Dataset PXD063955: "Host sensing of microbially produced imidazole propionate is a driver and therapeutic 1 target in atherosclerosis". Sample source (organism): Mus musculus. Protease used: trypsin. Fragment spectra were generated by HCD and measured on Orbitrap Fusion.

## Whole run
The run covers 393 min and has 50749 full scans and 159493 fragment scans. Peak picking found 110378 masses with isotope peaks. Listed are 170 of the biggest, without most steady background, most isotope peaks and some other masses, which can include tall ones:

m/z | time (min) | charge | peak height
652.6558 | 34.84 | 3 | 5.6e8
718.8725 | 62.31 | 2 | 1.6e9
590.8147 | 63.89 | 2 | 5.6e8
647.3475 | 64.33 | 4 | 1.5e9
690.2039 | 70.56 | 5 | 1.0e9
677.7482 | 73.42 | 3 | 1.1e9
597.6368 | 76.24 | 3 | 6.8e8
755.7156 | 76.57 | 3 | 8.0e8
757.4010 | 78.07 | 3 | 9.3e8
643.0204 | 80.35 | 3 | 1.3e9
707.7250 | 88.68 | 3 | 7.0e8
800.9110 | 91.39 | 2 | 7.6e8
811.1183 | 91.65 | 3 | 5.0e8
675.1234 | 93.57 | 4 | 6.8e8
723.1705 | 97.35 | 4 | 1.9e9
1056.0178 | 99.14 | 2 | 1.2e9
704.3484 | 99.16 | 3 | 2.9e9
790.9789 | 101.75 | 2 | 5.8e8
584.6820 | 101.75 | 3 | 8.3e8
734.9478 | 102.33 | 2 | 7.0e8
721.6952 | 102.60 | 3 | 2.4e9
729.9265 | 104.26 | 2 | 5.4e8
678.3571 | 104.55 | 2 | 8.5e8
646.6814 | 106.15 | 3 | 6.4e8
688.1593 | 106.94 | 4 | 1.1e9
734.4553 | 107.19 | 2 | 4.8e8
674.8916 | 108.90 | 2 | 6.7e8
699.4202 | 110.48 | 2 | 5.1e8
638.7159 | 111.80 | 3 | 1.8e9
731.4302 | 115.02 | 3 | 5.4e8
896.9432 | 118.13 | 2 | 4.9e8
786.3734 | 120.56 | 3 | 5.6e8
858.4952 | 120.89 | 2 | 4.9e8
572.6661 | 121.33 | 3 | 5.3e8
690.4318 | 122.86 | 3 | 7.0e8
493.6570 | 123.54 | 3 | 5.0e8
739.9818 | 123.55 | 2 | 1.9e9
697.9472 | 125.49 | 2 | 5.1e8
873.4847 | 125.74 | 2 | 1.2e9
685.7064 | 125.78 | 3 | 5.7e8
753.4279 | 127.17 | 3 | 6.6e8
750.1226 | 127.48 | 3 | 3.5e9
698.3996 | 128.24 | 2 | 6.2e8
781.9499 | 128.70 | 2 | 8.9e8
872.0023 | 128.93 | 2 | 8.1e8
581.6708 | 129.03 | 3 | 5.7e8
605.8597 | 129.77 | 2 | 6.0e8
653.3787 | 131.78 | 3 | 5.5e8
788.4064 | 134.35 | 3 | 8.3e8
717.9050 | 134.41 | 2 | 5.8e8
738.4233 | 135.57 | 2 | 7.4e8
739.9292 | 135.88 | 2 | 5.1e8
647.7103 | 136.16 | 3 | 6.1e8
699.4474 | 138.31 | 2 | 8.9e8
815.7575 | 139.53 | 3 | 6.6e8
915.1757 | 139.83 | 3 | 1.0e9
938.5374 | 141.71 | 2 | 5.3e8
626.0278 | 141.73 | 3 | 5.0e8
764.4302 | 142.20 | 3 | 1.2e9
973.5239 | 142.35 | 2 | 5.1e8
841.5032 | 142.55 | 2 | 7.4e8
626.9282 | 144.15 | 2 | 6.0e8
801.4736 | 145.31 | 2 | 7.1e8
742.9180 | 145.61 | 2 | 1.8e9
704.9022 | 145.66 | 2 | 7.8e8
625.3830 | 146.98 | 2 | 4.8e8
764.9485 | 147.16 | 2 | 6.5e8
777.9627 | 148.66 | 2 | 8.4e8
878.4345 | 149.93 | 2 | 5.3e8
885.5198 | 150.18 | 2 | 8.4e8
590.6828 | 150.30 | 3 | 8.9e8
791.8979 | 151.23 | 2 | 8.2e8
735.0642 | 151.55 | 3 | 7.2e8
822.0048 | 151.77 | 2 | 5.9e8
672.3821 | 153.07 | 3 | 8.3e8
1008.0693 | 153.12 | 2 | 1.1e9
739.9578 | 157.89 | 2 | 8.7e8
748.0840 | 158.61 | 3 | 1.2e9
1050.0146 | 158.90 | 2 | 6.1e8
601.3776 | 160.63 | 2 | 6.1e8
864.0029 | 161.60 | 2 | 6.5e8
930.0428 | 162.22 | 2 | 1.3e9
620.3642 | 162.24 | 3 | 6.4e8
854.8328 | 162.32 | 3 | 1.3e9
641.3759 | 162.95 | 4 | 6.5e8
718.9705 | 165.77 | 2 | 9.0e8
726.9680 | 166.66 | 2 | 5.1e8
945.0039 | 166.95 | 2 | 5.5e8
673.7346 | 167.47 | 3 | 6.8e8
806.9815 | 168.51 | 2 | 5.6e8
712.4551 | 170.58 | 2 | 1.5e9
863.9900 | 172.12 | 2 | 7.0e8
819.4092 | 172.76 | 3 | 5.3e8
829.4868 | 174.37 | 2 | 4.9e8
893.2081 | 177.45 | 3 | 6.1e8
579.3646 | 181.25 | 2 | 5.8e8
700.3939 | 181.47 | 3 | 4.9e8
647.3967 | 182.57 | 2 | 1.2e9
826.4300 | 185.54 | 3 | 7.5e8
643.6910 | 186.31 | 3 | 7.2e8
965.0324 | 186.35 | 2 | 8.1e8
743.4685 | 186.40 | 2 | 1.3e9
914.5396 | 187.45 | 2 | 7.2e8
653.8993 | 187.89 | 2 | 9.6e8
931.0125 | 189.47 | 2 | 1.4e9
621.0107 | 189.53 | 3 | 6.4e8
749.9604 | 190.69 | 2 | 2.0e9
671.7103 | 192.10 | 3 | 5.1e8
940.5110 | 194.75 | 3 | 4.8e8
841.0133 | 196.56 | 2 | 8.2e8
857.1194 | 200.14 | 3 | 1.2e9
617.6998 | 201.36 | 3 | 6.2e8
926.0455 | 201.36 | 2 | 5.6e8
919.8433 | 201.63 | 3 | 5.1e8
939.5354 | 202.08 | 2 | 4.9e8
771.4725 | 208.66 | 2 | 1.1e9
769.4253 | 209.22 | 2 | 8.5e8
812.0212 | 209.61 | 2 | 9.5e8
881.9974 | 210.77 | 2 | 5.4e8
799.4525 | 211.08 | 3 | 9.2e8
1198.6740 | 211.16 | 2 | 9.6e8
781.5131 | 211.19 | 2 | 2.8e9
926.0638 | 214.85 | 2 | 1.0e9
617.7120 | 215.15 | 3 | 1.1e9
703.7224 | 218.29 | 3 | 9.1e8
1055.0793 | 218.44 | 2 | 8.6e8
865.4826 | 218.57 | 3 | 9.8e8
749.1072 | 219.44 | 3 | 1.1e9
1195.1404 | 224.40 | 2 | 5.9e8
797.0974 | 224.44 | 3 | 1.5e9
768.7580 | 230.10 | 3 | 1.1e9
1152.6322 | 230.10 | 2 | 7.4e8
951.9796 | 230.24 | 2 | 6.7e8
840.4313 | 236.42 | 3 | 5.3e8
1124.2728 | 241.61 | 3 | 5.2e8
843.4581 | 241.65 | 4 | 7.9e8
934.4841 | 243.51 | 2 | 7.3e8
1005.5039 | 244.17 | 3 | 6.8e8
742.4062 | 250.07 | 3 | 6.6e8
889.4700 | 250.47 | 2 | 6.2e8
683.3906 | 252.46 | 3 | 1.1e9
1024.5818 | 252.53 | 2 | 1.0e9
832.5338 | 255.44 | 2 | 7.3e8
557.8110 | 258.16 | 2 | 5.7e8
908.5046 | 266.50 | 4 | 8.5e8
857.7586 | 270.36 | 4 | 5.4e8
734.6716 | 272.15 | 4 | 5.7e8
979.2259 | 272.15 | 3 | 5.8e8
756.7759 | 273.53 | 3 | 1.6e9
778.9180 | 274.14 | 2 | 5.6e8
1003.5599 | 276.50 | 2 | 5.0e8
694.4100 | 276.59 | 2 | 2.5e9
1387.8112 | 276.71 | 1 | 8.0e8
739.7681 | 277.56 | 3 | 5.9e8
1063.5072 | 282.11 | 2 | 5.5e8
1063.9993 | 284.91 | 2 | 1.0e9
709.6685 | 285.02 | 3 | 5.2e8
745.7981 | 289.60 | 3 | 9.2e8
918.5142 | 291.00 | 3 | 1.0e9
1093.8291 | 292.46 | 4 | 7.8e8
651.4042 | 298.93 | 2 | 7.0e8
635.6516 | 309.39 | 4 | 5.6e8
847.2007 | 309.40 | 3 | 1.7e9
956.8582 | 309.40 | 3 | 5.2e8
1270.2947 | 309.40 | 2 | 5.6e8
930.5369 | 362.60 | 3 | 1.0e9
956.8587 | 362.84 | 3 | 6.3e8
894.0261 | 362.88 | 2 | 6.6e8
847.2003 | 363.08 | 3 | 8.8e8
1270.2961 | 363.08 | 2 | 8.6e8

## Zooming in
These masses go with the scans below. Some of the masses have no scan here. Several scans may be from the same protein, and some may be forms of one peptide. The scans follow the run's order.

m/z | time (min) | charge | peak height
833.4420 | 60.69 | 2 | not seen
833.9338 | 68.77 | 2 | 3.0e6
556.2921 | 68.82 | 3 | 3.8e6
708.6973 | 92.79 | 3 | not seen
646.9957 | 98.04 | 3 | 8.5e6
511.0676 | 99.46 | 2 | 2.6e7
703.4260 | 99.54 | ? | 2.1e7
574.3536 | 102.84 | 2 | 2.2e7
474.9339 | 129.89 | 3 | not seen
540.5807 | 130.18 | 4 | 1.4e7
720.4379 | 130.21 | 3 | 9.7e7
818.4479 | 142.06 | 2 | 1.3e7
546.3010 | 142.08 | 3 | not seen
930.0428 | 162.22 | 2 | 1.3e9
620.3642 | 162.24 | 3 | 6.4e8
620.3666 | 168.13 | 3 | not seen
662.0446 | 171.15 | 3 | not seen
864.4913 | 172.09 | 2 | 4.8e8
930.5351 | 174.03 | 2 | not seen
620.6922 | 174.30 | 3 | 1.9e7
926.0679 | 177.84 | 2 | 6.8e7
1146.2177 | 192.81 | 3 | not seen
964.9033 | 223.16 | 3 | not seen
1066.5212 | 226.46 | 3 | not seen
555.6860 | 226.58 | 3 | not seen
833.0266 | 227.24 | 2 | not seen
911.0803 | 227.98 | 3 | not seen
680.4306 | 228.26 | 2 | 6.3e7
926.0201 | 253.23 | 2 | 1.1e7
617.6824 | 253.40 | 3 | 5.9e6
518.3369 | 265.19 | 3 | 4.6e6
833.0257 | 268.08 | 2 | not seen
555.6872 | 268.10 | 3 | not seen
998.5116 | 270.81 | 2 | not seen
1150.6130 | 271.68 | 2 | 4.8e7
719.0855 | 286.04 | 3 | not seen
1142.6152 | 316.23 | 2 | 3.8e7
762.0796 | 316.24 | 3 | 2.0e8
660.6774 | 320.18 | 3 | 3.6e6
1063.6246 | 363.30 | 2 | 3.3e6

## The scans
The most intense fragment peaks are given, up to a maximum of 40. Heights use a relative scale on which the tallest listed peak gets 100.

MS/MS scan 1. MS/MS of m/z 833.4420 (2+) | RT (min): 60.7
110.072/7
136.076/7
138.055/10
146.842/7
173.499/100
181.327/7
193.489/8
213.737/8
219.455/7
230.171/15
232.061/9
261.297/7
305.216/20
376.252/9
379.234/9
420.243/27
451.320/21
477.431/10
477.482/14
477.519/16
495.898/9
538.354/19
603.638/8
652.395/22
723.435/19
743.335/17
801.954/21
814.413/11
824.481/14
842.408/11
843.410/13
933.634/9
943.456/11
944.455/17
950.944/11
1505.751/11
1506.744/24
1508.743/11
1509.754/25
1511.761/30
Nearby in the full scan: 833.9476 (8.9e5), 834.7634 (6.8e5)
Candidate sequences: {"[+304.2071]-DYC[+57.0215]VTANSK[+304.2071]": "99%"}
From: L-lactate dehydrogenase A chain (Ldha, P06151)
Peaks accounted for: 451.320 -> y(1), 538.354 -> y(2), 652.395 -> y(3), 723.435 -> y(4), 824.481 -> y(5), 420.243 -> b(1), 743.335 -> b(3), 842.408 -> b(4), 943.456 -> b(5), 814.413 -> a(4), 136.076 -> imm(Y), 305.216 -> cleaved tag

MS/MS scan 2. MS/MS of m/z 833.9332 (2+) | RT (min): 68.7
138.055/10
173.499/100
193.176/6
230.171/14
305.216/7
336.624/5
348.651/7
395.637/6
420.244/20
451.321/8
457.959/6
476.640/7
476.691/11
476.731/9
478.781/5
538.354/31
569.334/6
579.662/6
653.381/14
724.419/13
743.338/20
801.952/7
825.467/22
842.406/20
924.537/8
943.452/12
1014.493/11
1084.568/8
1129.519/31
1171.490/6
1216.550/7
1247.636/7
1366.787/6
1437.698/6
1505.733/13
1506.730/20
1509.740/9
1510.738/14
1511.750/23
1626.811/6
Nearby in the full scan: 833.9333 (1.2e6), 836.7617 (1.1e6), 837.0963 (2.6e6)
Compared with scan 1, this peptide measures about 0.98 Da heavier. Shared peaks include that scan's b(1), b(3), b(4), b(5), y(1) and y(2). Moved by the same mass: that scan's y(3) to 653.381, y(4) to 724.419, y(5) to 825.467.
Candidate sequences: {"[+304.2071]-DYC[+57.0215]VTAN[+0.9840]SK[+304.2071]": "99%"}
From: L-lactate dehydrogenase A chain (Ldha, P06151)
Peaks accounted for: 451.321 -> y(1), 538.354 -> y(2), 653.381 -> y(3), 724.419 -> y(4), 825.467 -> y(5), 924.537 -> y(6), 1084.568 -> y(7), 1247.636 -> y(8), 420.244 -> b(1), 743.338 -> b(3), 842.406 -> b(4), 943.452 -> b(5), 1014.493 -> b(6), 1129.519 -> b(7), 1216.550 -> b(8), 305.216 -> cleaved tag

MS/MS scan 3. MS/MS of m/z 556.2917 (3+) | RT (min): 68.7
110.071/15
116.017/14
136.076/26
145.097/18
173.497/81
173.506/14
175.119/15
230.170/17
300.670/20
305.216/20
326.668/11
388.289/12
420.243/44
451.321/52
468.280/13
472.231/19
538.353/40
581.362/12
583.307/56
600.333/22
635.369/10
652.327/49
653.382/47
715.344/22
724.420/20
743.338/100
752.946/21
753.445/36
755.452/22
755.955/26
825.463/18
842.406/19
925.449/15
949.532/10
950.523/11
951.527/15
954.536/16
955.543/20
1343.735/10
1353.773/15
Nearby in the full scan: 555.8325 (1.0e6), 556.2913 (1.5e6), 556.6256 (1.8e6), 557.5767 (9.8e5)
Same neutral mass as scan 2, in a different charge state and at about the same time. Recurring here: scan 2's b(1), b(3), b(4), y(1), y(2), y(3), y(4) and y(5).
Candidate sequences: {"[+304.2071]-DYC[+57.0215]VTAN[+0.9840]SK[+304.2071]": "99%"}
From: L-lactate dehydrogenase A chain (Ldha, P06151)
Peaks accounted for: 451.321 -> y(1), 538.353 -> y(2), 653.382 -> y(3), 724.420 -> y(4), 825.463 -> y(5), 420.243 -> b(1), 583.307 -> b(2), 743.338 -> b(3), 842.406 -> b(4), 635.369 -> y(3)-H2O, 925.449 -> b(5)-H2O, 715.344 -> a(3), 136.076 -> imm(Y), 305.216 -> cleaved tag

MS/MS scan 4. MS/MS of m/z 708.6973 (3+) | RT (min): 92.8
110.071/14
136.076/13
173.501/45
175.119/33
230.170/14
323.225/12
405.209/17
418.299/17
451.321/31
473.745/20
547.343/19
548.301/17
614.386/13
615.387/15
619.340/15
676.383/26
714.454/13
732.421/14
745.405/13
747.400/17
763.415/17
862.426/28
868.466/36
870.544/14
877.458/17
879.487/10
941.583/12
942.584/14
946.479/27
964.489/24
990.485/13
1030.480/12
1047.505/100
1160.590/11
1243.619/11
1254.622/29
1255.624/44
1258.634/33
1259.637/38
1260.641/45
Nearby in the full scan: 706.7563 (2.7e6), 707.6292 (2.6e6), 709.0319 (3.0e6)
Candidate sequences: {"[+304.2071]-LEESNSIGQDQTLTER": "99%"}
From: SRSF protein kinase 1 (Srpk1, O70551)
Peaks accounted for: 175.119 -> y(1), 405.209 -> y(3), 619.340 -> y(5), 747.400 -> y(6), 862.426 -> y(7), 990.485 -> y(8), 1047.505 -> y(9), 1160.590 -> y(10), 418.299 -> b(1), 547.343 -> b(2), 676.383 -> b(3), 763.415 -> b(4), 877.458 -> b(5), 964.489 -> b(6), 1030.480 -> y(9)-NH3, 745.405 -> b(4)-H2O, 946.479 -> b(6)-H2O

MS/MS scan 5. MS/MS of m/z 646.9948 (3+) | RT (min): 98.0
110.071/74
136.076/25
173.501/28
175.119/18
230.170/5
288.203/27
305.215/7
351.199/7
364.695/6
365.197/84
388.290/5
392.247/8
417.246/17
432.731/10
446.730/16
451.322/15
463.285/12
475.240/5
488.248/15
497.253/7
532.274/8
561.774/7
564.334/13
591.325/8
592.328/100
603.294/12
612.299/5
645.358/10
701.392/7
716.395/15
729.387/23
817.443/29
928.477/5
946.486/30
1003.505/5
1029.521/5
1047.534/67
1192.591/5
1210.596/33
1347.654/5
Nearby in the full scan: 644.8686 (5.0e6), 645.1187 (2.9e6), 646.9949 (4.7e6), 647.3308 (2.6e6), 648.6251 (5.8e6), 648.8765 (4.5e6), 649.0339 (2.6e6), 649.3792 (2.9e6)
Candidate sequences: {"[+304.2071]-SAEHYTETALDEIR": "99%"}
From: SRSF protein kinase 1 (Srpk1, O70551)
Peaks accounted for: 175.119 -> y(1), 288.203 -> y(2), 417.246 -> y(3), 532.274 -> y(4), 645.358 -> y(5), 716.395 -> y(6), 817.443 -> y(7), 946.486 -> y(8), 1047.534 -> y(9), 1210.596 -> y(10), 1347.654 -> y(11), 392.247 -> b(1), 463.285 -> b(2), 592.328 -> b(3), 729.387 -> b(4), 365.197 -> b(4)++, 446.730 -> b(5)++, 497.253 -> b(6)++, 561.774 -> b(7)++, 612.299 -> b(8)++, 928.477 -> y(8)-H2O, 1029.521 -> y(9)-H2O, 1192.591 -> y(10)-H2O, 488.248 -> b(6)-H2O++, 603.294 -> b(8)-H2O++, 564.334 -> a(3), 701.392 -> a(4), 110.071 -> imm(H), 136.076 -> imm(Y), 305.215 -> cleaved tag

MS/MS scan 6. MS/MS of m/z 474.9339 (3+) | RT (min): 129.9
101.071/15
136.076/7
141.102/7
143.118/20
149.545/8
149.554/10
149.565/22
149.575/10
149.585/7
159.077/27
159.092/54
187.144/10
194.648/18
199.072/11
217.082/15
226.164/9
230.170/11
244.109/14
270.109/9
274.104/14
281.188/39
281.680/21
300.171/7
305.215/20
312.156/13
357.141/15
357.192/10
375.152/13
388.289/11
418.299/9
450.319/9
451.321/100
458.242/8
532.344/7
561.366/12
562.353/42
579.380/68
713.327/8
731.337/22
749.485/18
Candidate sequences: {"SADTLWGIQK[+304.2071]": "99%"}
From: L-lactate dehydrogenase A chain (Ldha, P06151)
Peaks accounted for: 451.321 -> y(1), 226.164 -> y(1)++, 579.380 -> y(2), 749.485 -> y(4), 159.077 -> b(2), 274.104 -> b(3), 375.152 -> b(4), 731.337 -> b(7), 561.366 -> y(2)-H2O, 562.353 -> y(2)-NH3, 281.680 -> y(2)-NH3++, 357.141 -> b(4)-H2O, 713.327 -> b(7)-H2O, 199.072 -> internal DT-H2O, 217.082 -> internal DT, 244.109 -> internal WG, 300.171 -> internal LW, 357.192 -> internal LWG, 458.242 -> internal TLWG, 101.071 -> imm(Q), 159.092 -> imm(W), 305.215 -> cleaved tag

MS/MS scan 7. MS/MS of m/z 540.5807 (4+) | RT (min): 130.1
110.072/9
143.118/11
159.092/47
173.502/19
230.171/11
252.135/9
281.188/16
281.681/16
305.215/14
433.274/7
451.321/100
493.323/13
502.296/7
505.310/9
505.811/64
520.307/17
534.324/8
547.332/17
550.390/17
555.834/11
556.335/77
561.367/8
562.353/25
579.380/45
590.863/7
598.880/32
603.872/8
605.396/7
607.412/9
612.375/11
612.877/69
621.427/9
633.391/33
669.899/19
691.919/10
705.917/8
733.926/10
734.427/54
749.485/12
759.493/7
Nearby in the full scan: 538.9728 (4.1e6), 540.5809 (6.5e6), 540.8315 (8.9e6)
Relative to scan 6, the neutral mass is about 736.51 Da heavier. The peaks in common include scan 6's y(1), y(2) and y(4).
Candidate sequences: {"[+304.2071]-K[+304.2071]SADTLWGIQK[+304.2071]": "99%"}
From: L-lactate dehydrogenase A chain (Ldha, P06151)
Peaks accounted for: 451.321 -> y(1), 579.380 -> y(2), 749.485 -> y(4), 505.811 -> b(4)++, 556.335 -> b(5)++, 612.877 -> b(6)++, 705.917 -> b(7)++, 734.427 -> b(8)++, 561.367 -> y(2)-H2O, 562.353 -> y(2)-NH3, 281.681 -> y(2)-NH3++, 547.332 -> b(5)-H2O++, 603.872 -> b(6)-H2O++, 159.092 -> imm(W), 305.215 -> cleaved tag

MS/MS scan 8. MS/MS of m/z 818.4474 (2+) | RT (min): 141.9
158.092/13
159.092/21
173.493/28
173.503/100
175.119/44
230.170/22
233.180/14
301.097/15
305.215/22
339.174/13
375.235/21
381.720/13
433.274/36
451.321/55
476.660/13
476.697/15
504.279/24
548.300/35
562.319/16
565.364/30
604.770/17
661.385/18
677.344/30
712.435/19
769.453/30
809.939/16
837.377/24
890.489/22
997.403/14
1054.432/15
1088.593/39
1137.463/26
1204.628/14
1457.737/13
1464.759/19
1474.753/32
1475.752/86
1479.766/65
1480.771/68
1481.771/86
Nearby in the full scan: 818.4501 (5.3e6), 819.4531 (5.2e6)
Candidate sequences: {"[+304.2071]-QDITQLEESIR": "99%"}
From: SRSF protein kinase 1 (Srpk1, O70551)
Peaks accounted for: 175.119 -> y(1), 375.235 -> y(3), 504.279 -> y(4), 1088.593 -> y(9), 433.274 -> b(1), 548.300 -> b(2), 661.385 -> b(3), 890.489 -> b(5), 158.092 -> y(1)-NH3, 809.939 -> p-NH3++, 305.215 -> cleaved tag
Likely also present: [+304.2071]-QEDC[+57.0215]C[+57.0215]GTVGTSWGFNK[+304.2071] [z=3] - 451.321 -> y(1), 562.319 -> b(2), 565.364 -> y(2), 677.344 -> b(3), 712.435 -> y(3), 769.453 -> y(4), 837.377 -> b(4), 997.403 -> b(5), 1054.432 -> b(6)

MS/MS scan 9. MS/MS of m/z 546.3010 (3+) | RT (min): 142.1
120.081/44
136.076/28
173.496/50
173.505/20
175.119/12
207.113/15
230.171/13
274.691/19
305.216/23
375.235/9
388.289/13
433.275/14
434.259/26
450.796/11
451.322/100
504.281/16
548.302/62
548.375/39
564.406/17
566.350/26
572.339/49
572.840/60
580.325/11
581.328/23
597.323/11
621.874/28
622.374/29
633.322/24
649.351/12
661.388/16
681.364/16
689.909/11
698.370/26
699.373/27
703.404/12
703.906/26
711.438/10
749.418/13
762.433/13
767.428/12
Candidate sequences: {"[+304.2071]-QDITQLEESIR picked at isotope +1": "99%"}
From: SRSF protein kinase 1 (Srpk1, O70551)
Peaks accounted for: 175.119 -> y(1), 375.235 -> y(3), 504.281 -> y(4), 633.322 -> y(5), 433.275 -> b(1), 548.302 -> b(2), 661.388 -> b(3), 762.433 -> b(4), 305.216 -> cleaved tag

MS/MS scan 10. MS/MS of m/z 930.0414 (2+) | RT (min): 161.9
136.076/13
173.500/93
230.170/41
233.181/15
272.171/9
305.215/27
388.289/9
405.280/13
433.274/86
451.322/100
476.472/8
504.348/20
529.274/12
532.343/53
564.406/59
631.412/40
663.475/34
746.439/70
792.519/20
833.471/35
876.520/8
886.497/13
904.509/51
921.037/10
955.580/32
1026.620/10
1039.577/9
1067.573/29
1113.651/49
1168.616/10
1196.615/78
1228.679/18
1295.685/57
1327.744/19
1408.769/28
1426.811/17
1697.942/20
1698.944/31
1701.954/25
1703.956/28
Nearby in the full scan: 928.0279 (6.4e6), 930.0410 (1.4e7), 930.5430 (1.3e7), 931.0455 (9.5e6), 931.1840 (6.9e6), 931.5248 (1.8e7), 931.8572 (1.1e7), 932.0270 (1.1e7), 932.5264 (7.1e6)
Candidate sequences: {"[+304.2071]-QVVDSAYEVIK[+304.2071]": "99%"}
From: L-lactate dehydrogenase A chain (Ldha, P06151)
Peaks accounted for: 451.322 -> y(1), 564.406 -> y(2), 663.475 -> y(3), 792.519 -> y(4), 955.580 -> y(5), 1026.620 -> y(6), 1113.651 -> y(7), 1228.679 -> y(8), 1327.744 -> y(9), 1426.811 -> y(10), 433.274 -> b(1), 532.343 -> b(2), 631.412 -> b(3), 746.439 -> b(4), 833.471 -> b(5), 904.509 -> b(6), 1067.573 -> b(7), 1196.615 -> b(8), 1295.685 -> b(9), 1408.769 -> b(10), 886.497 -> b(6)-H2O, 405.280 -> a(1), 504.348 -> a(2), 876.520 -> a(6), 1039.577 -> a(7), 1168.616 -> a(8), 921.037 -> p-H2O++, 136.076 -> imm(Y), 305.215 -> cleaved tag

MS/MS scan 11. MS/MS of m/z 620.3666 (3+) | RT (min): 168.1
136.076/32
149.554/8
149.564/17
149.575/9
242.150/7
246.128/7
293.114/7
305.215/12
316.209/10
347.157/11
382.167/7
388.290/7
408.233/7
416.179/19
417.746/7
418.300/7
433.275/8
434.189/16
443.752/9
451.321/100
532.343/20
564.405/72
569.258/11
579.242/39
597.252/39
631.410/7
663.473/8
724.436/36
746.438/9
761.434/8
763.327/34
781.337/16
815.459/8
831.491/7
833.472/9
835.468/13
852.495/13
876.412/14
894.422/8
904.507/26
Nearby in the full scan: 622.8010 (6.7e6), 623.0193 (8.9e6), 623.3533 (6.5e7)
The same neutral mass as scan 10, in a different charge state, but 6 min later. Recurring here: scan 10's b(2), b(3), b(4), b(5), b(6), y(1), y(2) and y(3).
Candidate sequences: {"[+304.2071]-QVVDSAYEVIK[+304.2071]": "99%"}
From: L-lactate dehydrogenase A chain (Ldha, P06151)
Peaks accounted for: 451.321 -> y(1), 564.405 -> y(2), 663.473 -> y(3), 433.275 -> b(1), 532.343 -> b(2), 631.410 -> b(3), 746.438 -> b(4), 833.472 -> b(5), 904.507 -> b(6), 815.459 -> b(5)-H2O, 293.114 -> internal YE, 136.076 -> imm(Y), 305.215 -> cleaved tag

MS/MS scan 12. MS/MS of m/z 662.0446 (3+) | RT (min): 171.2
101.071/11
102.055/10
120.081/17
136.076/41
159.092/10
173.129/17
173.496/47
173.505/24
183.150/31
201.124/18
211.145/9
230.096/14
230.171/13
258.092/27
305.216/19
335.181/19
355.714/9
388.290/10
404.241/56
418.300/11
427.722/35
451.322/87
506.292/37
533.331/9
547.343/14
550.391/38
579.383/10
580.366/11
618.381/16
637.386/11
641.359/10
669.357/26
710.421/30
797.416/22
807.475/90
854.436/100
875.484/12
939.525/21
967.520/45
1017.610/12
Candidate sequences: {"[+304.2071]-SNYQGLPLPC[+57.0215]VK[+304.2071]": "99%"}
From: SRSF protein kinase 1 (Srpk1, O70551)
Peaks accounted for: 451.322 -> y(1), 550.391 -> y(2), 710.421 -> y(3), 355.714 -> y(3)++, 807.475 -> y(4), 404.241 -> y(4)++, 1017.610 -> y(6), 506.292 -> b(2), 669.357 -> b(3), 797.416 -> b(4), 854.436 -> b(5), 967.520 -> b(6), 641.359 -> a(3), 939.525 -> a(6), 183.150 -> internal LP-CO, 211.145 -> internal LP, 230.096 -> internal PC[+57.0215]-CO, 258.092 -> internal PC[+57.0215], 101.071 -> imm(Q), 136.076 -> imm(Y), 305.216 -> cleaved tag

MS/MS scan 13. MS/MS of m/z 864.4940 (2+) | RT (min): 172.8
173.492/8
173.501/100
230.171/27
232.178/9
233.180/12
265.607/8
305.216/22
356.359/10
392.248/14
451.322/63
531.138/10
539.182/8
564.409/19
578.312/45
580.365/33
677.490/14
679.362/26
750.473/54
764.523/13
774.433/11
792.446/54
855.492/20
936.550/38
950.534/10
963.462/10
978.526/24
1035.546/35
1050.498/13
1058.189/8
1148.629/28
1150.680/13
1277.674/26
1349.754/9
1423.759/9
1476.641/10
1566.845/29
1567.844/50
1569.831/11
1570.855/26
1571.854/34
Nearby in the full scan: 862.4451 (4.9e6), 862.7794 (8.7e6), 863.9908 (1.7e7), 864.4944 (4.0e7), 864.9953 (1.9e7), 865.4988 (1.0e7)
Candidate sequences: {"[+304.2071]-SADTLWGIQ[+0.9840]K[+304.2071]": "99%"}
From: L-lactate dehydrogenase A chain (Ldha, P06151)
Peaks accounted for: 451.322 -> y(1), 580.365 -> y(2), 750.473 -> y(4), 936.550 -> y(5), 1150.680 -> y(7), 392.248 -> b(1), 578.312 -> b(3), 679.362 -> b(4), 792.446 -> b(5), 978.526 -> b(6), 1035.546 -> b(7), 1148.629 -> b(8), 1277.674 -> b(9), 774.433 -> b(5)-H2O, 950.534 -> a(6), 855.492 -> p-H2O++, 305.216 -> cleaved tag

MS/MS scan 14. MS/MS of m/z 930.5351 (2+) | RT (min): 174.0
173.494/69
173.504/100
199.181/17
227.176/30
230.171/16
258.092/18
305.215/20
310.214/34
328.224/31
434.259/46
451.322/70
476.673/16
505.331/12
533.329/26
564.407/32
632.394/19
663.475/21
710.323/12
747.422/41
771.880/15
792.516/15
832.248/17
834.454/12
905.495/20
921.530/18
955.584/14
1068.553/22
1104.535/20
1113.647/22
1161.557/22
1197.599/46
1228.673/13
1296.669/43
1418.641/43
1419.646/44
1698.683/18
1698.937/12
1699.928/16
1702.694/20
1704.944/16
Against scan 11, the neutral mass is about 0.98 Da heavier. Recurring here: scan 11's y(1), y(2) and y(3). Shifted by that mass: that scan's b(1) to 434.259, b(2) to 533.329, b(3) to 632.394, b(4) to 747.422, b(5) to 834.454.
Candidate sequences: {"[+304.2071]-Q[+0.9840]VVDSAYEVIK[+304.2071]": "99%"}
From: L-lactate dehydrogenase A chain (Ldha, P06151)
Peaks accounted for: 451.322 -> y(1), 564.407 -> y(2), 663.475 -> y(3), 792.516 -> y(4), 955.584 -> y(5), 1113.647 -> y(7), 1228.673 -> y(8), 434.259 -> b(1), 533.329 -> b(2), 632.394 -> b(3), 747.422 -> b(4), 834.454 -> b(5), 905.495 -> b(6), 1068.553 -> b(7), 1197.599 -> b(8), 1296.669 -> b(9), 505.331 -> a(2), 921.530 -> p-H2O++, 305.215 -> cleaved tag

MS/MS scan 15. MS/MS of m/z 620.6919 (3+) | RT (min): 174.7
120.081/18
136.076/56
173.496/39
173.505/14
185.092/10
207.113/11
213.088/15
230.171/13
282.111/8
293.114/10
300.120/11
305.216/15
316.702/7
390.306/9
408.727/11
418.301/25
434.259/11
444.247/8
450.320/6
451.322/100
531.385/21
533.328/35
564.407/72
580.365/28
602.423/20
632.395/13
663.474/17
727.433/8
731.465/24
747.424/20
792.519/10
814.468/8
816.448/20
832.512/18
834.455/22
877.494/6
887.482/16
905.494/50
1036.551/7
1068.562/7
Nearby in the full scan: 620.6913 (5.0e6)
Same neutral mass as scan 14, in a different charge state. Recurring here: that scan's b(4), b(5), b(6), b(7), y(1), y(2), y(3) and y(4).
Candidate sequences: {"[+304.2071]-Q[+0.9840]VVDSAYEVIK[+304.2071]": "99%"}
From: L-lactate dehydrogenase A chain (Ldha, P06151)
Peaks accounted for: 451.322 -> y(1), 564.407 -> y(2), 663.474 -> y(3), 792.519 -> y(4), 434.259 -> b(1), 533.328 -> b(2), 632.395 -> b(3), 747.424 -> b(4), 834.455 -> b(5), 905.494 -> b(6), 1068.562 -> b(7), 816.448 -> b(5)-H2O, 887.482 -> b(6)-H2O, 877.494 -> a(6), 293.114 -> internal YE, 136.076 -> imm(Y), 305.216 -> cleaved tag

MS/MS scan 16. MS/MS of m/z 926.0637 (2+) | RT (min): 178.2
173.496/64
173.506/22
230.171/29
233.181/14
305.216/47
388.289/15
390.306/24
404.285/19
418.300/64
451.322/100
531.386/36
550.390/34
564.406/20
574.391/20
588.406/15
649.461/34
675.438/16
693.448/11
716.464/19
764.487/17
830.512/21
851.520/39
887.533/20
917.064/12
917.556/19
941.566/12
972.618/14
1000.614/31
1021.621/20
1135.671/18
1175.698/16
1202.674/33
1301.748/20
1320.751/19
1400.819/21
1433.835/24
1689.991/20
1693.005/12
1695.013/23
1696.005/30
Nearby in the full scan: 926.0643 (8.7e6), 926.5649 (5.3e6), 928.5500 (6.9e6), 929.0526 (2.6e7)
Candidate sequences: {"[+304.2071]-ILGQNGISDVVK[+304.2071]": "99%"}
From: L-lactate dehydrogenase A chain (Ldha, P06151)
Peaks accounted for: 451.322 -> y(1), 550.390 -> y(2), 649.461 -> y(3), 764.487 -> y(4), 851.520 -> y(5), 1021.621 -> y(7), 1135.671 -> y(8), 1320.751 -> y(10), 1433.835 -> y(11), 418.300 -> b(1), 531.386 -> b(2), 588.406 -> b(3), 716.464 -> b(4), 830.512 -> b(5), 887.533 -> b(6), 1000.614 -> b(7), 1202.674 -> b(9), 1301.748 -> b(10), 1400.819 -> b(11), 390.306 -> a(1), 972.618 -> a(7), 917.064 -> p-H2O++, 917.556 -> p-NH3++, 305.216 -> cleaved tag

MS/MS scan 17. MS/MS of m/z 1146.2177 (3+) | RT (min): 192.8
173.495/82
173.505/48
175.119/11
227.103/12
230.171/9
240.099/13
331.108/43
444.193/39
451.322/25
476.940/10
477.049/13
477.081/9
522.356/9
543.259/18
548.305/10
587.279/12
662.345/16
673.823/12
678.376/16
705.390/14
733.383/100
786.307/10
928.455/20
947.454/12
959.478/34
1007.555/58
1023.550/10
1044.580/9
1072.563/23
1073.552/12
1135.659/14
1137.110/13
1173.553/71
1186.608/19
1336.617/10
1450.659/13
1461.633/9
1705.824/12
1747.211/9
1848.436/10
Candidate sequences: {"[+304.2071]-GGEGGAPEINC[+57.0215]N[+0.9840]GVIGVVNYPENSNNETLR picked at isotope +1": "85%"}
From: SRSF protein kinase 1 (Srpk1, O70551)
Peaks accounted for: 175.119 -> y(1), 947.454 -> y(8), 1173.553 -> y(10), 587.279 -> y(10)++, 1336.617 -> y(11), 1450.659 -> y(12), 1705.824 -> y(15), 548.305 -> b(3), 662.345 -> b(5), 733.383 -> b(6), 959.478 -> b(8), 1072.563 -> b(9), 1186.608 -> b(10), 705.390 -> a(6)

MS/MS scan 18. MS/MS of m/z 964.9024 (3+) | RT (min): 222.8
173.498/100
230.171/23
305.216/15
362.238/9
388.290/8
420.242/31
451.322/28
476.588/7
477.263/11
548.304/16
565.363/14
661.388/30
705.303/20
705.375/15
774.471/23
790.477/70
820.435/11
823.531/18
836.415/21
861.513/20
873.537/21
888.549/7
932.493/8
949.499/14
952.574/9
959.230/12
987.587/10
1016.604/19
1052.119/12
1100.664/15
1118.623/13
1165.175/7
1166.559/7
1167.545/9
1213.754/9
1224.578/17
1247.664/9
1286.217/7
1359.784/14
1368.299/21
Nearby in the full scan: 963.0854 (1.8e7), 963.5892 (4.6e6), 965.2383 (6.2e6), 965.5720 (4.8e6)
Candidate sequences: {"[+304.2071]-DQLIVNLLK[+304.2071]EEQAPQNK[+304.2071]": "99%"}
From: L-lactate dehydrogenase A chain (Ldha, P06151)
Peaks accounted for: 451.322 -> y(1), 565.363 -> y(2), 790.477 -> y(4), 861.513 -> y(5), 1118.623 -> y(7), 1247.664 -> y(8), 420.242 -> b(1), 548.304 -> b(2), 661.388 -> b(3), 774.471 -> b(4), 873.537 -> b(5), 987.587 -> b(6), 1100.664 -> b(7), 1213.754 -> b(8), 823.531 -> b(9)++, 952.574 -> b(11)++, 1016.604 -> b(12)++, 1052.119 -> b(13)++, 959.230 -> p-NH3+++, 305.216 -> cleaved tag

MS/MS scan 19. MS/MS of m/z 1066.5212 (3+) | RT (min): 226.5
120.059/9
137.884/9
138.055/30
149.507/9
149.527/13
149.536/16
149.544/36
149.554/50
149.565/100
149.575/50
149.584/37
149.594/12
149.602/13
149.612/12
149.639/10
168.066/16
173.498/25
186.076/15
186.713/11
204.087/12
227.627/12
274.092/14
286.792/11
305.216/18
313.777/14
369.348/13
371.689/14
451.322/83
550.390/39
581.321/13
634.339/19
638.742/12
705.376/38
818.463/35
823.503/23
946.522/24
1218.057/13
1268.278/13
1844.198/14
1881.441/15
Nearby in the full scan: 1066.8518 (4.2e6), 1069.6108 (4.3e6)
Candidate sequences: {"[+304.2071]-AEEALQNQDFTDYSVDDEC[+57.0215]LVK[+304.2071]": "90%"}
From: Tetratricopeptide repeat protein 39B (Ttc39b, Q8BYY4)
Peaks accounted for: 451.322 -> y(1), 550.390 -> y(2), 823.503 -> y(4), 634.339 -> b(3), 705.376 -> b(4), 818.463 -> b(5), 946.522 -> b(6), 305.216 -> cleaved tag

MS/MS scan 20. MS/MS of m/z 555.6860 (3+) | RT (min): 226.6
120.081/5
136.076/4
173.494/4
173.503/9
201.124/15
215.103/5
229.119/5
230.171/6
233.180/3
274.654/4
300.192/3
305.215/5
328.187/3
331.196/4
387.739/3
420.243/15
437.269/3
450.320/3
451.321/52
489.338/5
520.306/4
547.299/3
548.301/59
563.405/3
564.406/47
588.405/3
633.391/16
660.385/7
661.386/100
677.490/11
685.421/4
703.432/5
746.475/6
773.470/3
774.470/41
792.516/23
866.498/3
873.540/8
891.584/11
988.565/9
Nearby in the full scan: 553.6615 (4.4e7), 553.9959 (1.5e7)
Candidate sequences: {"[+304.2071]-DQLIVDLLK[+304.2071]": "99%"}
From: L-lactate dehydrogenase A chain (Ldha, P06151) (or a close relative)
Peaks accounted for: 451.321 -> y(1), 564.406 -> y(2), 677.490 -> y(3), 792.516 -> y(4), 891.584 -> y(5), 420.243 -> b(1), 548.301 -> b(2), 661.386 -> b(3), 774.470 -> b(4), 873.540 -> b(5), 988.565 -> b(6), 520.306 -> a(2), 633.391 -> a(3), 746.475 -> a(4), 201.124 -> internal DL-CO, 215.103 -> internal VD, 229.119 -> internal DL, 328.187 -> internal IVD, 305.215 -> cleaved tag

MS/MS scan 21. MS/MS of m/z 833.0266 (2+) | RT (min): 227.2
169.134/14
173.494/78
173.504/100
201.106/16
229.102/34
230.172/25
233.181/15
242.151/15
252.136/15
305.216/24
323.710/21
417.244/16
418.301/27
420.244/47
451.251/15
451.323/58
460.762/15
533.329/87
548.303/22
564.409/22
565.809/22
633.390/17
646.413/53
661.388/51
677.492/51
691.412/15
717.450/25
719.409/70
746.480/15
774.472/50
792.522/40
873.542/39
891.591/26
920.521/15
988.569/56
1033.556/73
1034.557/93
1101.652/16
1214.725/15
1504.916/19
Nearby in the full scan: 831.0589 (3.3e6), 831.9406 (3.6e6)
The same neutral mass as scan 20, in a different charge state. The peaks in common include scan 20's b(4), b(5), b(6), y(1), y(2), y(3), y(4) and y(5).
Candidate sequences: {"[+304.2071]-DQLIVDLLK[+304.2071]": "99%"}
From: L-lactate dehydrogenase A chain (Ldha, P06151) (or a close relative)
Peaks accounted for: 451.323 -> y(1), 564.409 -> y(2), 677.492 -> y(3), 792.522 -> y(4), 891.591 -> y(5), 420.244 -> b(1), 548.303 -> b(2), 661.388 -> b(3), 774.472 -> b(4), 873.542 -> b(5), 988.569 -> b(6), 1101.652 -> b(7), 633.390 -> a(3), 746.480 -> a(4), 305.216 -> cleaved tag

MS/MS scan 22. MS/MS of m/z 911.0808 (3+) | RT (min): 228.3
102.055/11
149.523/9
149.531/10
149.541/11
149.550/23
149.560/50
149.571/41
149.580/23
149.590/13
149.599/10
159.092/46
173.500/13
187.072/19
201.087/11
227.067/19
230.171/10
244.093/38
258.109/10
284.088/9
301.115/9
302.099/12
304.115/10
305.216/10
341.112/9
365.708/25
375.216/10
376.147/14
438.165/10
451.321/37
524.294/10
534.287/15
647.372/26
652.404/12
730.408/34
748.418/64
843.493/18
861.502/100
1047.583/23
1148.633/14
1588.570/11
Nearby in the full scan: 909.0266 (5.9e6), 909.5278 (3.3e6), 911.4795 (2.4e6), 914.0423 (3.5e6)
Candidate sequences: unidentified

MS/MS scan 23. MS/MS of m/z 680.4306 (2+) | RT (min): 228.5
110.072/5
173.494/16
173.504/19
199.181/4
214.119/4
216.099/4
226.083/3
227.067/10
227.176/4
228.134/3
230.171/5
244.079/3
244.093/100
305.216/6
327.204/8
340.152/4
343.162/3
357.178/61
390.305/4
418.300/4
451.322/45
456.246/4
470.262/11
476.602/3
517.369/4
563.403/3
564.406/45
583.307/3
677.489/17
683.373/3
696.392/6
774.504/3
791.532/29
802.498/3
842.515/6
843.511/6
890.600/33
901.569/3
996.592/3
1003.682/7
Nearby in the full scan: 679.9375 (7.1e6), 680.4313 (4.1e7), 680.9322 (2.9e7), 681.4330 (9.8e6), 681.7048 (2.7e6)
Candidate sequences: {"DQLIVNLLK[+304.2071]": "99%"}
From: L-lactate dehydrogenase A chain (Ldha, P06151)
Peaks accounted for: 451.322 -> y(1), 564.406 -> y(2), 677.489 -> y(3), 791.532 -> y(4), 890.600 -> y(5), 1003.682 -> y(6), 244.093 -> b(2), 357.178 -> b(3), 470.262 -> b(4), 683.373 -> b(6), 774.504 -> y(4)-NH3, 226.083 -> b(2)-H2O, 227.067 -> b(2)-NH3, 340.152 -> b(3)-NH3, 216.099 -> a(2), 199.181 -> internal LI-CO, 214.119 -> internal VN, 227.176 -> internal LI, 228.134 -> internal NL, 327.204 -> internal IVN, 305.216 -> cleaved tag

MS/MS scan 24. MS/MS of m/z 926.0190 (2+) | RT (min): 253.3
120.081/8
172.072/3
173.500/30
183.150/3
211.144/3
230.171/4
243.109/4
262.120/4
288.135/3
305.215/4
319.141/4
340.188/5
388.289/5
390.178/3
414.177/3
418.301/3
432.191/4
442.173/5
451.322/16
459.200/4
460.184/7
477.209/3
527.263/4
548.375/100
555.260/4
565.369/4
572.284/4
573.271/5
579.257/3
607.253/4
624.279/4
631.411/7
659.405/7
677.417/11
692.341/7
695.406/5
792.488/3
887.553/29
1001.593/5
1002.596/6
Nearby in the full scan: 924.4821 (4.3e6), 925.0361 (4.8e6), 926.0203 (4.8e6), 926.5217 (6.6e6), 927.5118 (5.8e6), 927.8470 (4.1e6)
Candidate sequences: {"FSAGNFLINPLEPK[+304.2071]": "99%"}
From: SRSF protein kinase 1 (Srpk1, O70551)
Peaks accounted for: 451.322 -> y(1), 548.375 -> y(2), 677.417 -> y(3), 887.553 -> y(5), 1001.593 -> y(6), 477.209 -> b(5), 624.279 -> b(6), 659.405 -> y(3)-H2O, 288.135 -> b(3)-H2O, 459.200 -> b(5)-H2O, 460.184 -> b(5)-NH3, 607.253 -> b(6)-NH3, 172.072 -> internal GN, 183.150 -> internal PL-CO, 211.144 -> internal PL, 243.109 -> internal AGN, 262.120 -> internal NF, 319.141 -> internal GNF, 340.188 -> internal PLE, 390.178 -> internal AGNF, 120.081 -> imm(F), 305.215 -> cleaved tag, 1002.596 -> y(6) 13C

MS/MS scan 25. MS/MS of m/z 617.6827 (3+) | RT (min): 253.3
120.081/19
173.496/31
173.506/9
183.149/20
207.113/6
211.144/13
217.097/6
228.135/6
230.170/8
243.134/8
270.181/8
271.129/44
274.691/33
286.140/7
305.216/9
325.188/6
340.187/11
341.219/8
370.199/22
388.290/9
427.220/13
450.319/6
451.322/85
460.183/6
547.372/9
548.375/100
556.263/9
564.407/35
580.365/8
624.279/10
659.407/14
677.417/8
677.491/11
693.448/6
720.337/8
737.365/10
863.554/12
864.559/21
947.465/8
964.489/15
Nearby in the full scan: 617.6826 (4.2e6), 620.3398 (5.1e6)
Same neutral mass as scan 24, at another charge and at about the same time. Recurring here: scan 24's b(6), y(1), y(2) and y(3).
Candidate sequences: {"FSAGNFLINPLEPK[+304.2071]": "90%"}
From: SRSF protein kinase 1 (Srpk1, O70551)
Peaks accounted for: 451.322 -> y(1), 548.375 -> y(2), 274.691 -> y(2)++, 677.417 -> y(3), 624.279 -> b(6), 737.365 -> b(7), 964.489 -> b(9), 659.407 -> y(3)-H2O, 217.097 -> b(2)-H2O, 460.183 -> b(5)-NH3, 720.337 -> b(7)-NH3, 947.465 -> b(9)-NH3, 207.113 -> a(2), 183.149 -> internal PL-CO, 211.144 -> internal PL, 228.135 -> internal IN, 243.134 -> internal LE, 325.188 -> internal INP, 340.187 -> internal PLE, 341.219 -> internal LIN, 120.081 -> imm(F), 305.216 -> cleaved tag

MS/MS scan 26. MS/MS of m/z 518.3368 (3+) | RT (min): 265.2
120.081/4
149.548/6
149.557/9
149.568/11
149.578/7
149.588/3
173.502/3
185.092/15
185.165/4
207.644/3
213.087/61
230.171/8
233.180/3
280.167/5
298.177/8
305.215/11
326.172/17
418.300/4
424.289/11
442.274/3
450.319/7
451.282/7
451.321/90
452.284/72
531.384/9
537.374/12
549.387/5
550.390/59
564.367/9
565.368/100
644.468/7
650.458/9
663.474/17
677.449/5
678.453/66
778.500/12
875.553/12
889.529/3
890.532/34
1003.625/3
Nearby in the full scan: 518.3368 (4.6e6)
Candidate sequences: {"[+304.2071]-FIIPDIVK[+304.2071]": "99%"}
From: L-lactate dehydrogenase A chain (Ldha, P06151) (or a close relative)
Peaks accounted for: 451.321 -> y(1), 550.390 -> y(2), 663.474 -> y(3), 778.500 -> y(4), 875.553 -> y(5), 452.284 -> b(1), 565.368 -> b(2), 678.453 -> b(3), 890.532 -> b(5), 1003.625 -> b(6), 424.289 -> a(1), 537.374 -> a(2), 650.458 -> a(3), 185.092 -> internal PD-CO, 213.087 -> internal PD, 326.172 -> internal IPD, 120.081 -> imm(F), 305.215 -> cleaved tag

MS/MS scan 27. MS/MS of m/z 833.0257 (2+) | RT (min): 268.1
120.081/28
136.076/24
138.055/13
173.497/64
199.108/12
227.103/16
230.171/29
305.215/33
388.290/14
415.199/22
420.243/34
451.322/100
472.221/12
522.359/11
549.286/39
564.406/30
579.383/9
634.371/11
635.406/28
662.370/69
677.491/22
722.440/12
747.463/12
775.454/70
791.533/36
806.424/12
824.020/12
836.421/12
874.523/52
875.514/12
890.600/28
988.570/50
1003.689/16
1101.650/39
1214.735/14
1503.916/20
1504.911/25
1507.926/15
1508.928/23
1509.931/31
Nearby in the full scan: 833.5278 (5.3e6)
Relative to scan 23, this peptide measures about 305.19 Da heavier. The peaks in common include scan 23's y(1), y(2), y(3), y(4), y(5) and y(6). Shifted by that mass: scan 23's b(2) to 549.286, b(3) to 662.370, b(4) to 775.454, b(6) to 988.570.
Candidate sequences: {"[+304.2071]-DQ[+0.9840]LIVNLLK[+304.2071]": "99%"}
From: L-lactate dehydrogenase A chain (Ldha, P06151)
Peaks accounted for: 451.322 -> y(1), 564.406 -> y(2), 677.491 -> y(3), 791.533 -> y(4), 890.600 -> y(5), 1003.689 -> y(6), 420.243 -> b(1), 549.286 -> b(2), 662.370 -> b(3), 775.454 -> b(4), 874.523 -> b(5), 988.570 -> b(6), 1101.650 -> b(7), 1214.735 -> b(8), 634.371 -> a(3), 747.463 -> a(4), 824.020 -> p-H2O++, 305.215 -> cleaved tag

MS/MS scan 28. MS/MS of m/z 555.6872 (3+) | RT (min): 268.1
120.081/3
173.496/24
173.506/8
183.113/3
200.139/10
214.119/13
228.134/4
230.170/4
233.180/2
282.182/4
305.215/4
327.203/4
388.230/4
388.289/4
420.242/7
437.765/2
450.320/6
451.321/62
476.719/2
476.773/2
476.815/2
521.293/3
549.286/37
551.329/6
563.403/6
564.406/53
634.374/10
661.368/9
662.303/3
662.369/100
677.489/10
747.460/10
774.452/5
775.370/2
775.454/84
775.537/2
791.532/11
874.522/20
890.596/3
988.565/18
Same neutral mass as scan 27, in a different charge state and at about the same time. Recurring here: scan 27's b(4), b(5), b(6), y(1), y(2), y(3), y(4) and y(5).
Candidate sequences: {"[+304.2071]-DQ[+0.9840]LIVNLLK[+304.2071]": "99%"}
From: L-lactate dehydrogenase A chain (Ldha, P06151)
Peaks accounted for: 451.321 -> y(1), 564.406 -> y(2), 677.489 -> y(3), 791.532 -> y(4), 890.596 -> y(5), 420.242 -> b(1), 549.286 -> b(2), 662.369 -> b(3), 775.454 -> b(4), 874.522 -> b(5), 988.565 -> b(6), 521.293 -> a(2), 634.374 -> a(3), 747.460 -> a(4), 200.139 -> internal NL-CO, 214.119 -> internal VN, 228.134 -> internal NL, 327.203 -> internal IVN, 305.215 -> cleaved tag

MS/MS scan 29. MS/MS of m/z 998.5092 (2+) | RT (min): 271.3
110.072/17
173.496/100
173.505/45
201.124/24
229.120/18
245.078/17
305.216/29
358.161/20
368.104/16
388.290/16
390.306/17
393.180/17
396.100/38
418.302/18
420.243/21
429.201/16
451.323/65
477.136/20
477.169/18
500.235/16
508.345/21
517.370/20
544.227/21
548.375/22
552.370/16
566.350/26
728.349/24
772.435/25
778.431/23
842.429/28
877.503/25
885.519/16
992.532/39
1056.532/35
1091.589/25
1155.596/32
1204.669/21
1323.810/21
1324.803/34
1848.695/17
Candidate sequences: {"DLADELALVDVM[+15.9949]EDK[+304.2071]": "98%"}
From: L-lactate dehydrogenase A chain (Ldha, P06151)
Peaks accounted for: 451.323 -> y(1), 566.350 -> y(2), 842.429 -> y(4), 1056.532 -> y(6), 1155.596 -> y(7), 229.120 -> b(2), 544.227 -> b(5), 728.349 -> b(7), 778.431 -> y(4)-CH4SO, 877.503 -> y(5)-CH4SO, 992.532 -> y(6)-CH4SO, 201.124 -> a(2), 358.161 -> internal DEL, 429.201 -> internal LADE, 305.216 -> cleaved tag

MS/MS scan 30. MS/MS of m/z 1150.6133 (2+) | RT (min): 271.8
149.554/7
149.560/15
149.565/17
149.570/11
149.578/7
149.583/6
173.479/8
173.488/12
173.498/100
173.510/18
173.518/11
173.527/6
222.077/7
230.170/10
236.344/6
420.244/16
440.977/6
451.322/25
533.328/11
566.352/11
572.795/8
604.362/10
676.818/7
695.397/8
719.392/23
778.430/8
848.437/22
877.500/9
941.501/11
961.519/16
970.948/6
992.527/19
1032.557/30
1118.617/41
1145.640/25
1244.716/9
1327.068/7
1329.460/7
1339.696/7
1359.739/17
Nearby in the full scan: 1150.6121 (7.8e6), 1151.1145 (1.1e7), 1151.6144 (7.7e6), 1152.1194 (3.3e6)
Against scan 29, the neutral mass is about 304.21 Da heavier. Shared peaks include that scan's y(1) and y(2). Moved by the same mass: scan 29's b(2) to 533.328, b(5) to 848.437, b(7) to 1032.557.
Candidate sequences: {"[+304.2071]-DLADELALVDVM[+15.9949]EDK[+304.2071]": "99%"}
From: L-lactate dehydrogenase A chain (Ldha, P06151)
Peaks accounted for: 451.322 -> y(1), 566.352 -> y(2), 695.397 -> y(3), 941.501 -> y(5), 420.244 -> b(1), 533.328 -> b(2), 604.362 -> b(3), 719.392 -> b(4), 848.437 -> b(5), 961.519 -> b(6), 1032.557 -> b(7), 1145.640 -> b(8), 1244.716 -> b(9), 1359.739 -> b(10), 778.430 -> y(4)-CH4SO, 877.500 -> y(5)-CH4SO, 992.527 -> y(6)-CH4SO, 1118.617 -> p-CH4SO++

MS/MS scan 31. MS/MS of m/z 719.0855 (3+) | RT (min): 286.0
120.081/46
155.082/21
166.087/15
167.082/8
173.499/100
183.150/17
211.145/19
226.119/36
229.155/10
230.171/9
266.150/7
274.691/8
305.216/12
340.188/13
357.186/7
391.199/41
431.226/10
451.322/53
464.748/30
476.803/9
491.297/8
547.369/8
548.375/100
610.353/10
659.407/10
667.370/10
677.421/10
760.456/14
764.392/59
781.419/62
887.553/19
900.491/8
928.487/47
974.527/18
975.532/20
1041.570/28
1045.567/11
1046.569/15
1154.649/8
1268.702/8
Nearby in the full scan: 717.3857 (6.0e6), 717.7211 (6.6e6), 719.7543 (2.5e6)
Against scan 25, the neutral mass is about 304.21 Da heavier. The peaks in common include scan 25's y(1), y(2), y(2)++ and y(3). Moved by the same mass: that scan's b(6) to 928.487, b(7) to 1041.570, b(9) to 1268.702.
Candidate sequences: {"[+304.2071]-FSAGNFLINPLEPK[+304.2071]": "99%"}
From: SRSF protein kinase 1 (Srpk1, O70551)
Peaks accounted for: 451.322 -> y(1), 548.375 -> y(2), 274.691 -> y(2)++, 677.421 -> y(3), 887.553 -> y(5), 610.353 -> b(3), 667.370 -> b(4), 781.419 -> b(5), 928.487 -> b(6), 1041.570 -> b(7), 1154.649 -> b(8), 1268.702 -> b(9), 659.407 -> y(3)-H2O, 764.392 -> b(5)-NH3, 900.491 -> a(6), 183.150 -> internal PL-CO, 211.145 -> internal PL, 340.188 -> internal PLE, 120.081 -> imm(F), 305.216 -> cleaved tag

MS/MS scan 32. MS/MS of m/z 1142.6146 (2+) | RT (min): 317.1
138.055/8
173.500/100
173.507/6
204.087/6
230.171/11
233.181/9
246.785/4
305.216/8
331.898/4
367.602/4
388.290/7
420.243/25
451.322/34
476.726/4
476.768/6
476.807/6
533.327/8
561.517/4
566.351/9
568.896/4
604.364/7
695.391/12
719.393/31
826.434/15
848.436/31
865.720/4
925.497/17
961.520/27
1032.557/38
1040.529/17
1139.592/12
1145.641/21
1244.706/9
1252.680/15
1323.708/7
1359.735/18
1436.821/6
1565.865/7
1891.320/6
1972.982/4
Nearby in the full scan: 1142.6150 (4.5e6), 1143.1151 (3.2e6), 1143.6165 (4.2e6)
Compared with scan 30, this peptide measures about 16.00 Da lighter. Shared peaks include scan 30's b(6), b(7), b(8), b(9), b(10), y(1), y(2) and y(3). Moved by the same mass: scan 30's y(5) to 925.497.
Candidate sequences: {"[+304.2071]-DLADELALVDVMEDK[+304.2071]": "99%"}
From: L-lactate dehydrogenase A chain (Ldha, P06151)
Peaks accounted for: 451.322 -> y(1), 566.351 -> y(2), 695.391 -> y(3), 826.434 -> y(4), 925.497 -> y(5), 1040.529 -> y(6), 1139.592 -> y(7), 1252.680 -> y(8), 1323.708 -> y(9), 420.243 -> b(1), 533.327 -> b(2), 604.364 -> b(3), 719.393 -> b(4), 848.436 -> b(5), 961.520 -> b(6), 1032.557 -> b(7), 1145.641 -> b(8), 1244.706 -> b(9), 1359.735 -> b(10), 305.216 -> cleaved tag

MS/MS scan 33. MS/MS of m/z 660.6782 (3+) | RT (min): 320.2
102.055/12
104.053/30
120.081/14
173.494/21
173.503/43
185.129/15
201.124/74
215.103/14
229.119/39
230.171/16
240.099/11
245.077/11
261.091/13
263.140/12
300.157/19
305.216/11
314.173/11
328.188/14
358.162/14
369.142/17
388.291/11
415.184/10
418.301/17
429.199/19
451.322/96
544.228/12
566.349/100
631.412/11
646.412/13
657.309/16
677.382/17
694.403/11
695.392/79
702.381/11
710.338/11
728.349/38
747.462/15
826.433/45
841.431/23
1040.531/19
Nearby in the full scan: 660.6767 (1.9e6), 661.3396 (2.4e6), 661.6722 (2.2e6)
Against scan 32, this peptide measures about 304.20 Da lighter. The peaks in common include that scan's y(1), y(2), y(3), y(4) and y(6). Shifted by that mass: scan 32's b(2) to 229.119, b(3) to 300.157, b(4) to 415.184, b(5) to 544.228, b(6) to 657.309.
Candidate sequences: {"DLADELALVDVMEDK[+304.2071]": "99%"}
From: L-lactate dehydrogenase A chain (Ldha, P06151)
Peaks accounted for: 451.322 -> y(1), 566.349 -> y(2), 695.392 -> y(3), 826.433 -> y(4), 1040.531 -> y(6), 229.119 -> b(2), 300.157 -> b(3), 415.184 -> b(4), 544.228 -> b(5), 657.309 -> b(6), 728.349 -> b(7), 841.431 -> b(8), 677.382 -> y(3)-H2O, 710.338 -> b(7)-H2O, 201.124 -> a(2), 185.129 -> internal LA, 215.103 -> internal VD, 245.077 -> internal DE, 261.091 -> internal ME, 314.173 -> internal ELA, 328.188 -> internal LVD, 358.162 -> internal DEL, 429.199 -> internal LADE, 102.055 -> imm(E), 104.053 -> imm(M), 305.216 -> cleaved tag

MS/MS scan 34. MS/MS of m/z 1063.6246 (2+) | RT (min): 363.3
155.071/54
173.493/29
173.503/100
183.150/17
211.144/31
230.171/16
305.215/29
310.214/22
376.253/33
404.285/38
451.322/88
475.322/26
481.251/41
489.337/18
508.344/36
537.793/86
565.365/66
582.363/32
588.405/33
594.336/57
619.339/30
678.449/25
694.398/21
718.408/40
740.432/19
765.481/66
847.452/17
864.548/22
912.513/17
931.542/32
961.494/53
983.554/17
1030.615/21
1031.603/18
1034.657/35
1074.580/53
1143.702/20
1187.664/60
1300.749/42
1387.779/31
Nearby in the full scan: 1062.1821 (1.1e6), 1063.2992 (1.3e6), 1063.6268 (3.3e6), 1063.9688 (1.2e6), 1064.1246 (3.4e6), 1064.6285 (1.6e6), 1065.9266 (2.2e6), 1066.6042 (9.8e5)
Candidate sequences: {"[+304.2071]-AIGLSVADLAESIMK[+304.2071]": "60%"}
From: L-lactate dehydrogenase A chain (Ldha, P06151), if the peptide is right
Peaks accounted for: 451.322 -> y(1), 582.363 -> y(2), 376.253 -> b(1), 489.337 -> b(2), 1031.603 -> b(8), 305.215 -> cleaved tag

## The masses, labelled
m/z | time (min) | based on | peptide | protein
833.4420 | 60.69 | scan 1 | [+304.2071]-DYC[+57.0215]VTANSK[+304.2071] | Ldha
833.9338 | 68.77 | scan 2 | [+304.2071]-DYC[+57.0215]VTAN[+0.9840]SK[+304.2071] | Ldha
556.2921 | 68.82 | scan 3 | [+304.2071]-DYC[+57.0215]VTAN[+0.9840]SK[+304.2071] | Ldha
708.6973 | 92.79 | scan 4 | [+304.2071]-LEESNSIGQDQTLTER | Srpk1
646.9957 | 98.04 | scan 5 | [+304.2071]-SAEHYTETALDEIR | Srpk1
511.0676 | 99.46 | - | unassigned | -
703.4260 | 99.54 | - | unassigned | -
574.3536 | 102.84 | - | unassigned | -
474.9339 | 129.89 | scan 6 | SADTLWGIQK[+304.2071] | Ldha
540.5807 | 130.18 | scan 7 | [+304.2071]-K[+304.2071]SADTLWGIQK[+304.2071] | Ldha
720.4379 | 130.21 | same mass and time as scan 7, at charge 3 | [+304.2071]-K[+304.2071]SADTLWGIQK[+304.2071] | Ldha
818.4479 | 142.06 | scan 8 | [+304.2071]-QDITQLEESIR | Srpk1
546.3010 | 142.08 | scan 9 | [+304.2071]-QDITQLEESIR picked at isotope +1 | Srpk1
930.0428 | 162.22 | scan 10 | [+304.2071]-QVVDSAYEVIK[+304.2071] | Ldha
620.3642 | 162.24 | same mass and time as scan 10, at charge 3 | [+304.2071]-QVVDSAYEVIK[+304.2071] | Ldha
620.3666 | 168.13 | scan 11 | [+304.2071]-QVVDSAYEVIK[+304.2071] | Ldha
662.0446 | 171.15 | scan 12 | [+304.2071]-SNYQGLPLPC[+57.0215]VK[+304.2071] | Srpk1
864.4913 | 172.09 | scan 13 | [+304.2071]-SADTLWGIQ[+0.9840]K[+304.2071] | Ldha
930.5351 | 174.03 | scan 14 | [+304.2071]-Q[+0.9840]VVDSAYEVIK[+304.2071] | Ldha
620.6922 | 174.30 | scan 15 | [+304.2071]-Q[+0.9840]VVDSAYEVIK[+304.2071] | Ldha
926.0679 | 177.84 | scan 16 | [+304.2071]-ILGQNGISDVVK[+304.2071] | Ldha
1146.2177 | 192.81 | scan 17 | [+304.2071]-GGEGGAPEINC[+57.0215]N[+0.9840]GVIGVVNYPENSNNETLR picked at isotope +1 | Srpk1
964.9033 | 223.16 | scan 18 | [+304.2071]-DQLIVNLLK[+304.2071]EEQAPQNK[+304.2071] | Ldha
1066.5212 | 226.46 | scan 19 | [+304.2071]-AEEALQNQDFTDYSVDDEC[+57.0215]LVK[+304.2071] | Ttc39b
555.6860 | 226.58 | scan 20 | [+304.2071]-DQLIVDLLK[+304.2071] | Ldha (or a close relative)
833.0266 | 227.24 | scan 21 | [+304.2071]-DQLIVDLLK[+304.2071] | Ldha (or a close relative)
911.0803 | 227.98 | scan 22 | unassigned | -
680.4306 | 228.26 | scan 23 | DQLIVNLLK[+304.2071] | Ldha
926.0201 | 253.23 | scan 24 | FSAGNFLINPLEPK[+304.2071] | Srpk1
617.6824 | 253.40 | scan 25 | FSAGNFLINPLEPK[+304.2071] | Srpk1
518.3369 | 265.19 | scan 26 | [+304.2071]-FIIPDIVK[+304.2071] | Ldha (or a close relative)
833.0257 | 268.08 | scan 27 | [+304.2071]-DQ[+0.9840]LIVNLLK[+304.2071] | Ldha
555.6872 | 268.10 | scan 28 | [+304.2071]-DQ[+0.9840]LIVNLLK[+304.2071] | Ldha
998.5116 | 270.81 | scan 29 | DLADELALVDVM[+15.9949]EDK[+304.2071] | Ldha
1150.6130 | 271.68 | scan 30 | [+304.2071]-DLADELALVDVM[+15.9949]EDK[+304.2071] | Ldha
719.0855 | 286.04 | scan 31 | [+304.2071]-FSAGNFLINPLEPK[+304.2071] | Srpk1
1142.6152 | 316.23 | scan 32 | [+304.2071]-DLADELALVDVMEDK[+304.2071] | Ldha
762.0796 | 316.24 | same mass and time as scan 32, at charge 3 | [+304.2071]-DLADELALVDVMEDK[+304.2071] | Ldha
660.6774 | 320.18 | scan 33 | DLADELALVDVMEDK[+304.2071] | Ldha
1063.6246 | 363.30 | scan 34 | [+304.2071]-AIGLSVADLAESIMK[+304.2071] (uncertain) | Ldha, if the peptide is right

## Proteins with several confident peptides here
- Scans 1, 2, 3, 6, 7, 10, 11, 13, 14, 15, 16, 18, 20, 21, 23, 26, 27, 28, 29, 30, 32 and 33: 10 peptides of L-lactate dehydrogenase A chain (Ldha, P06151). These scans cover residues 6-22, 43-57, 82-90, 119-126, 233-243, 294-305 and 318-328 of its 332 residues. 2 of the peptides could also come from a close relative. Scan 34 may belong here too.
- Scans 4, 5, 8, 9, 12, 17, 24, 25 and 31: 6 peptides of SRSF protein kinase 1 (Srpk1, O70551). These scans cover residues 113-126, 179-190, 330-375, 435-445 and 466-479 of its 648 residues.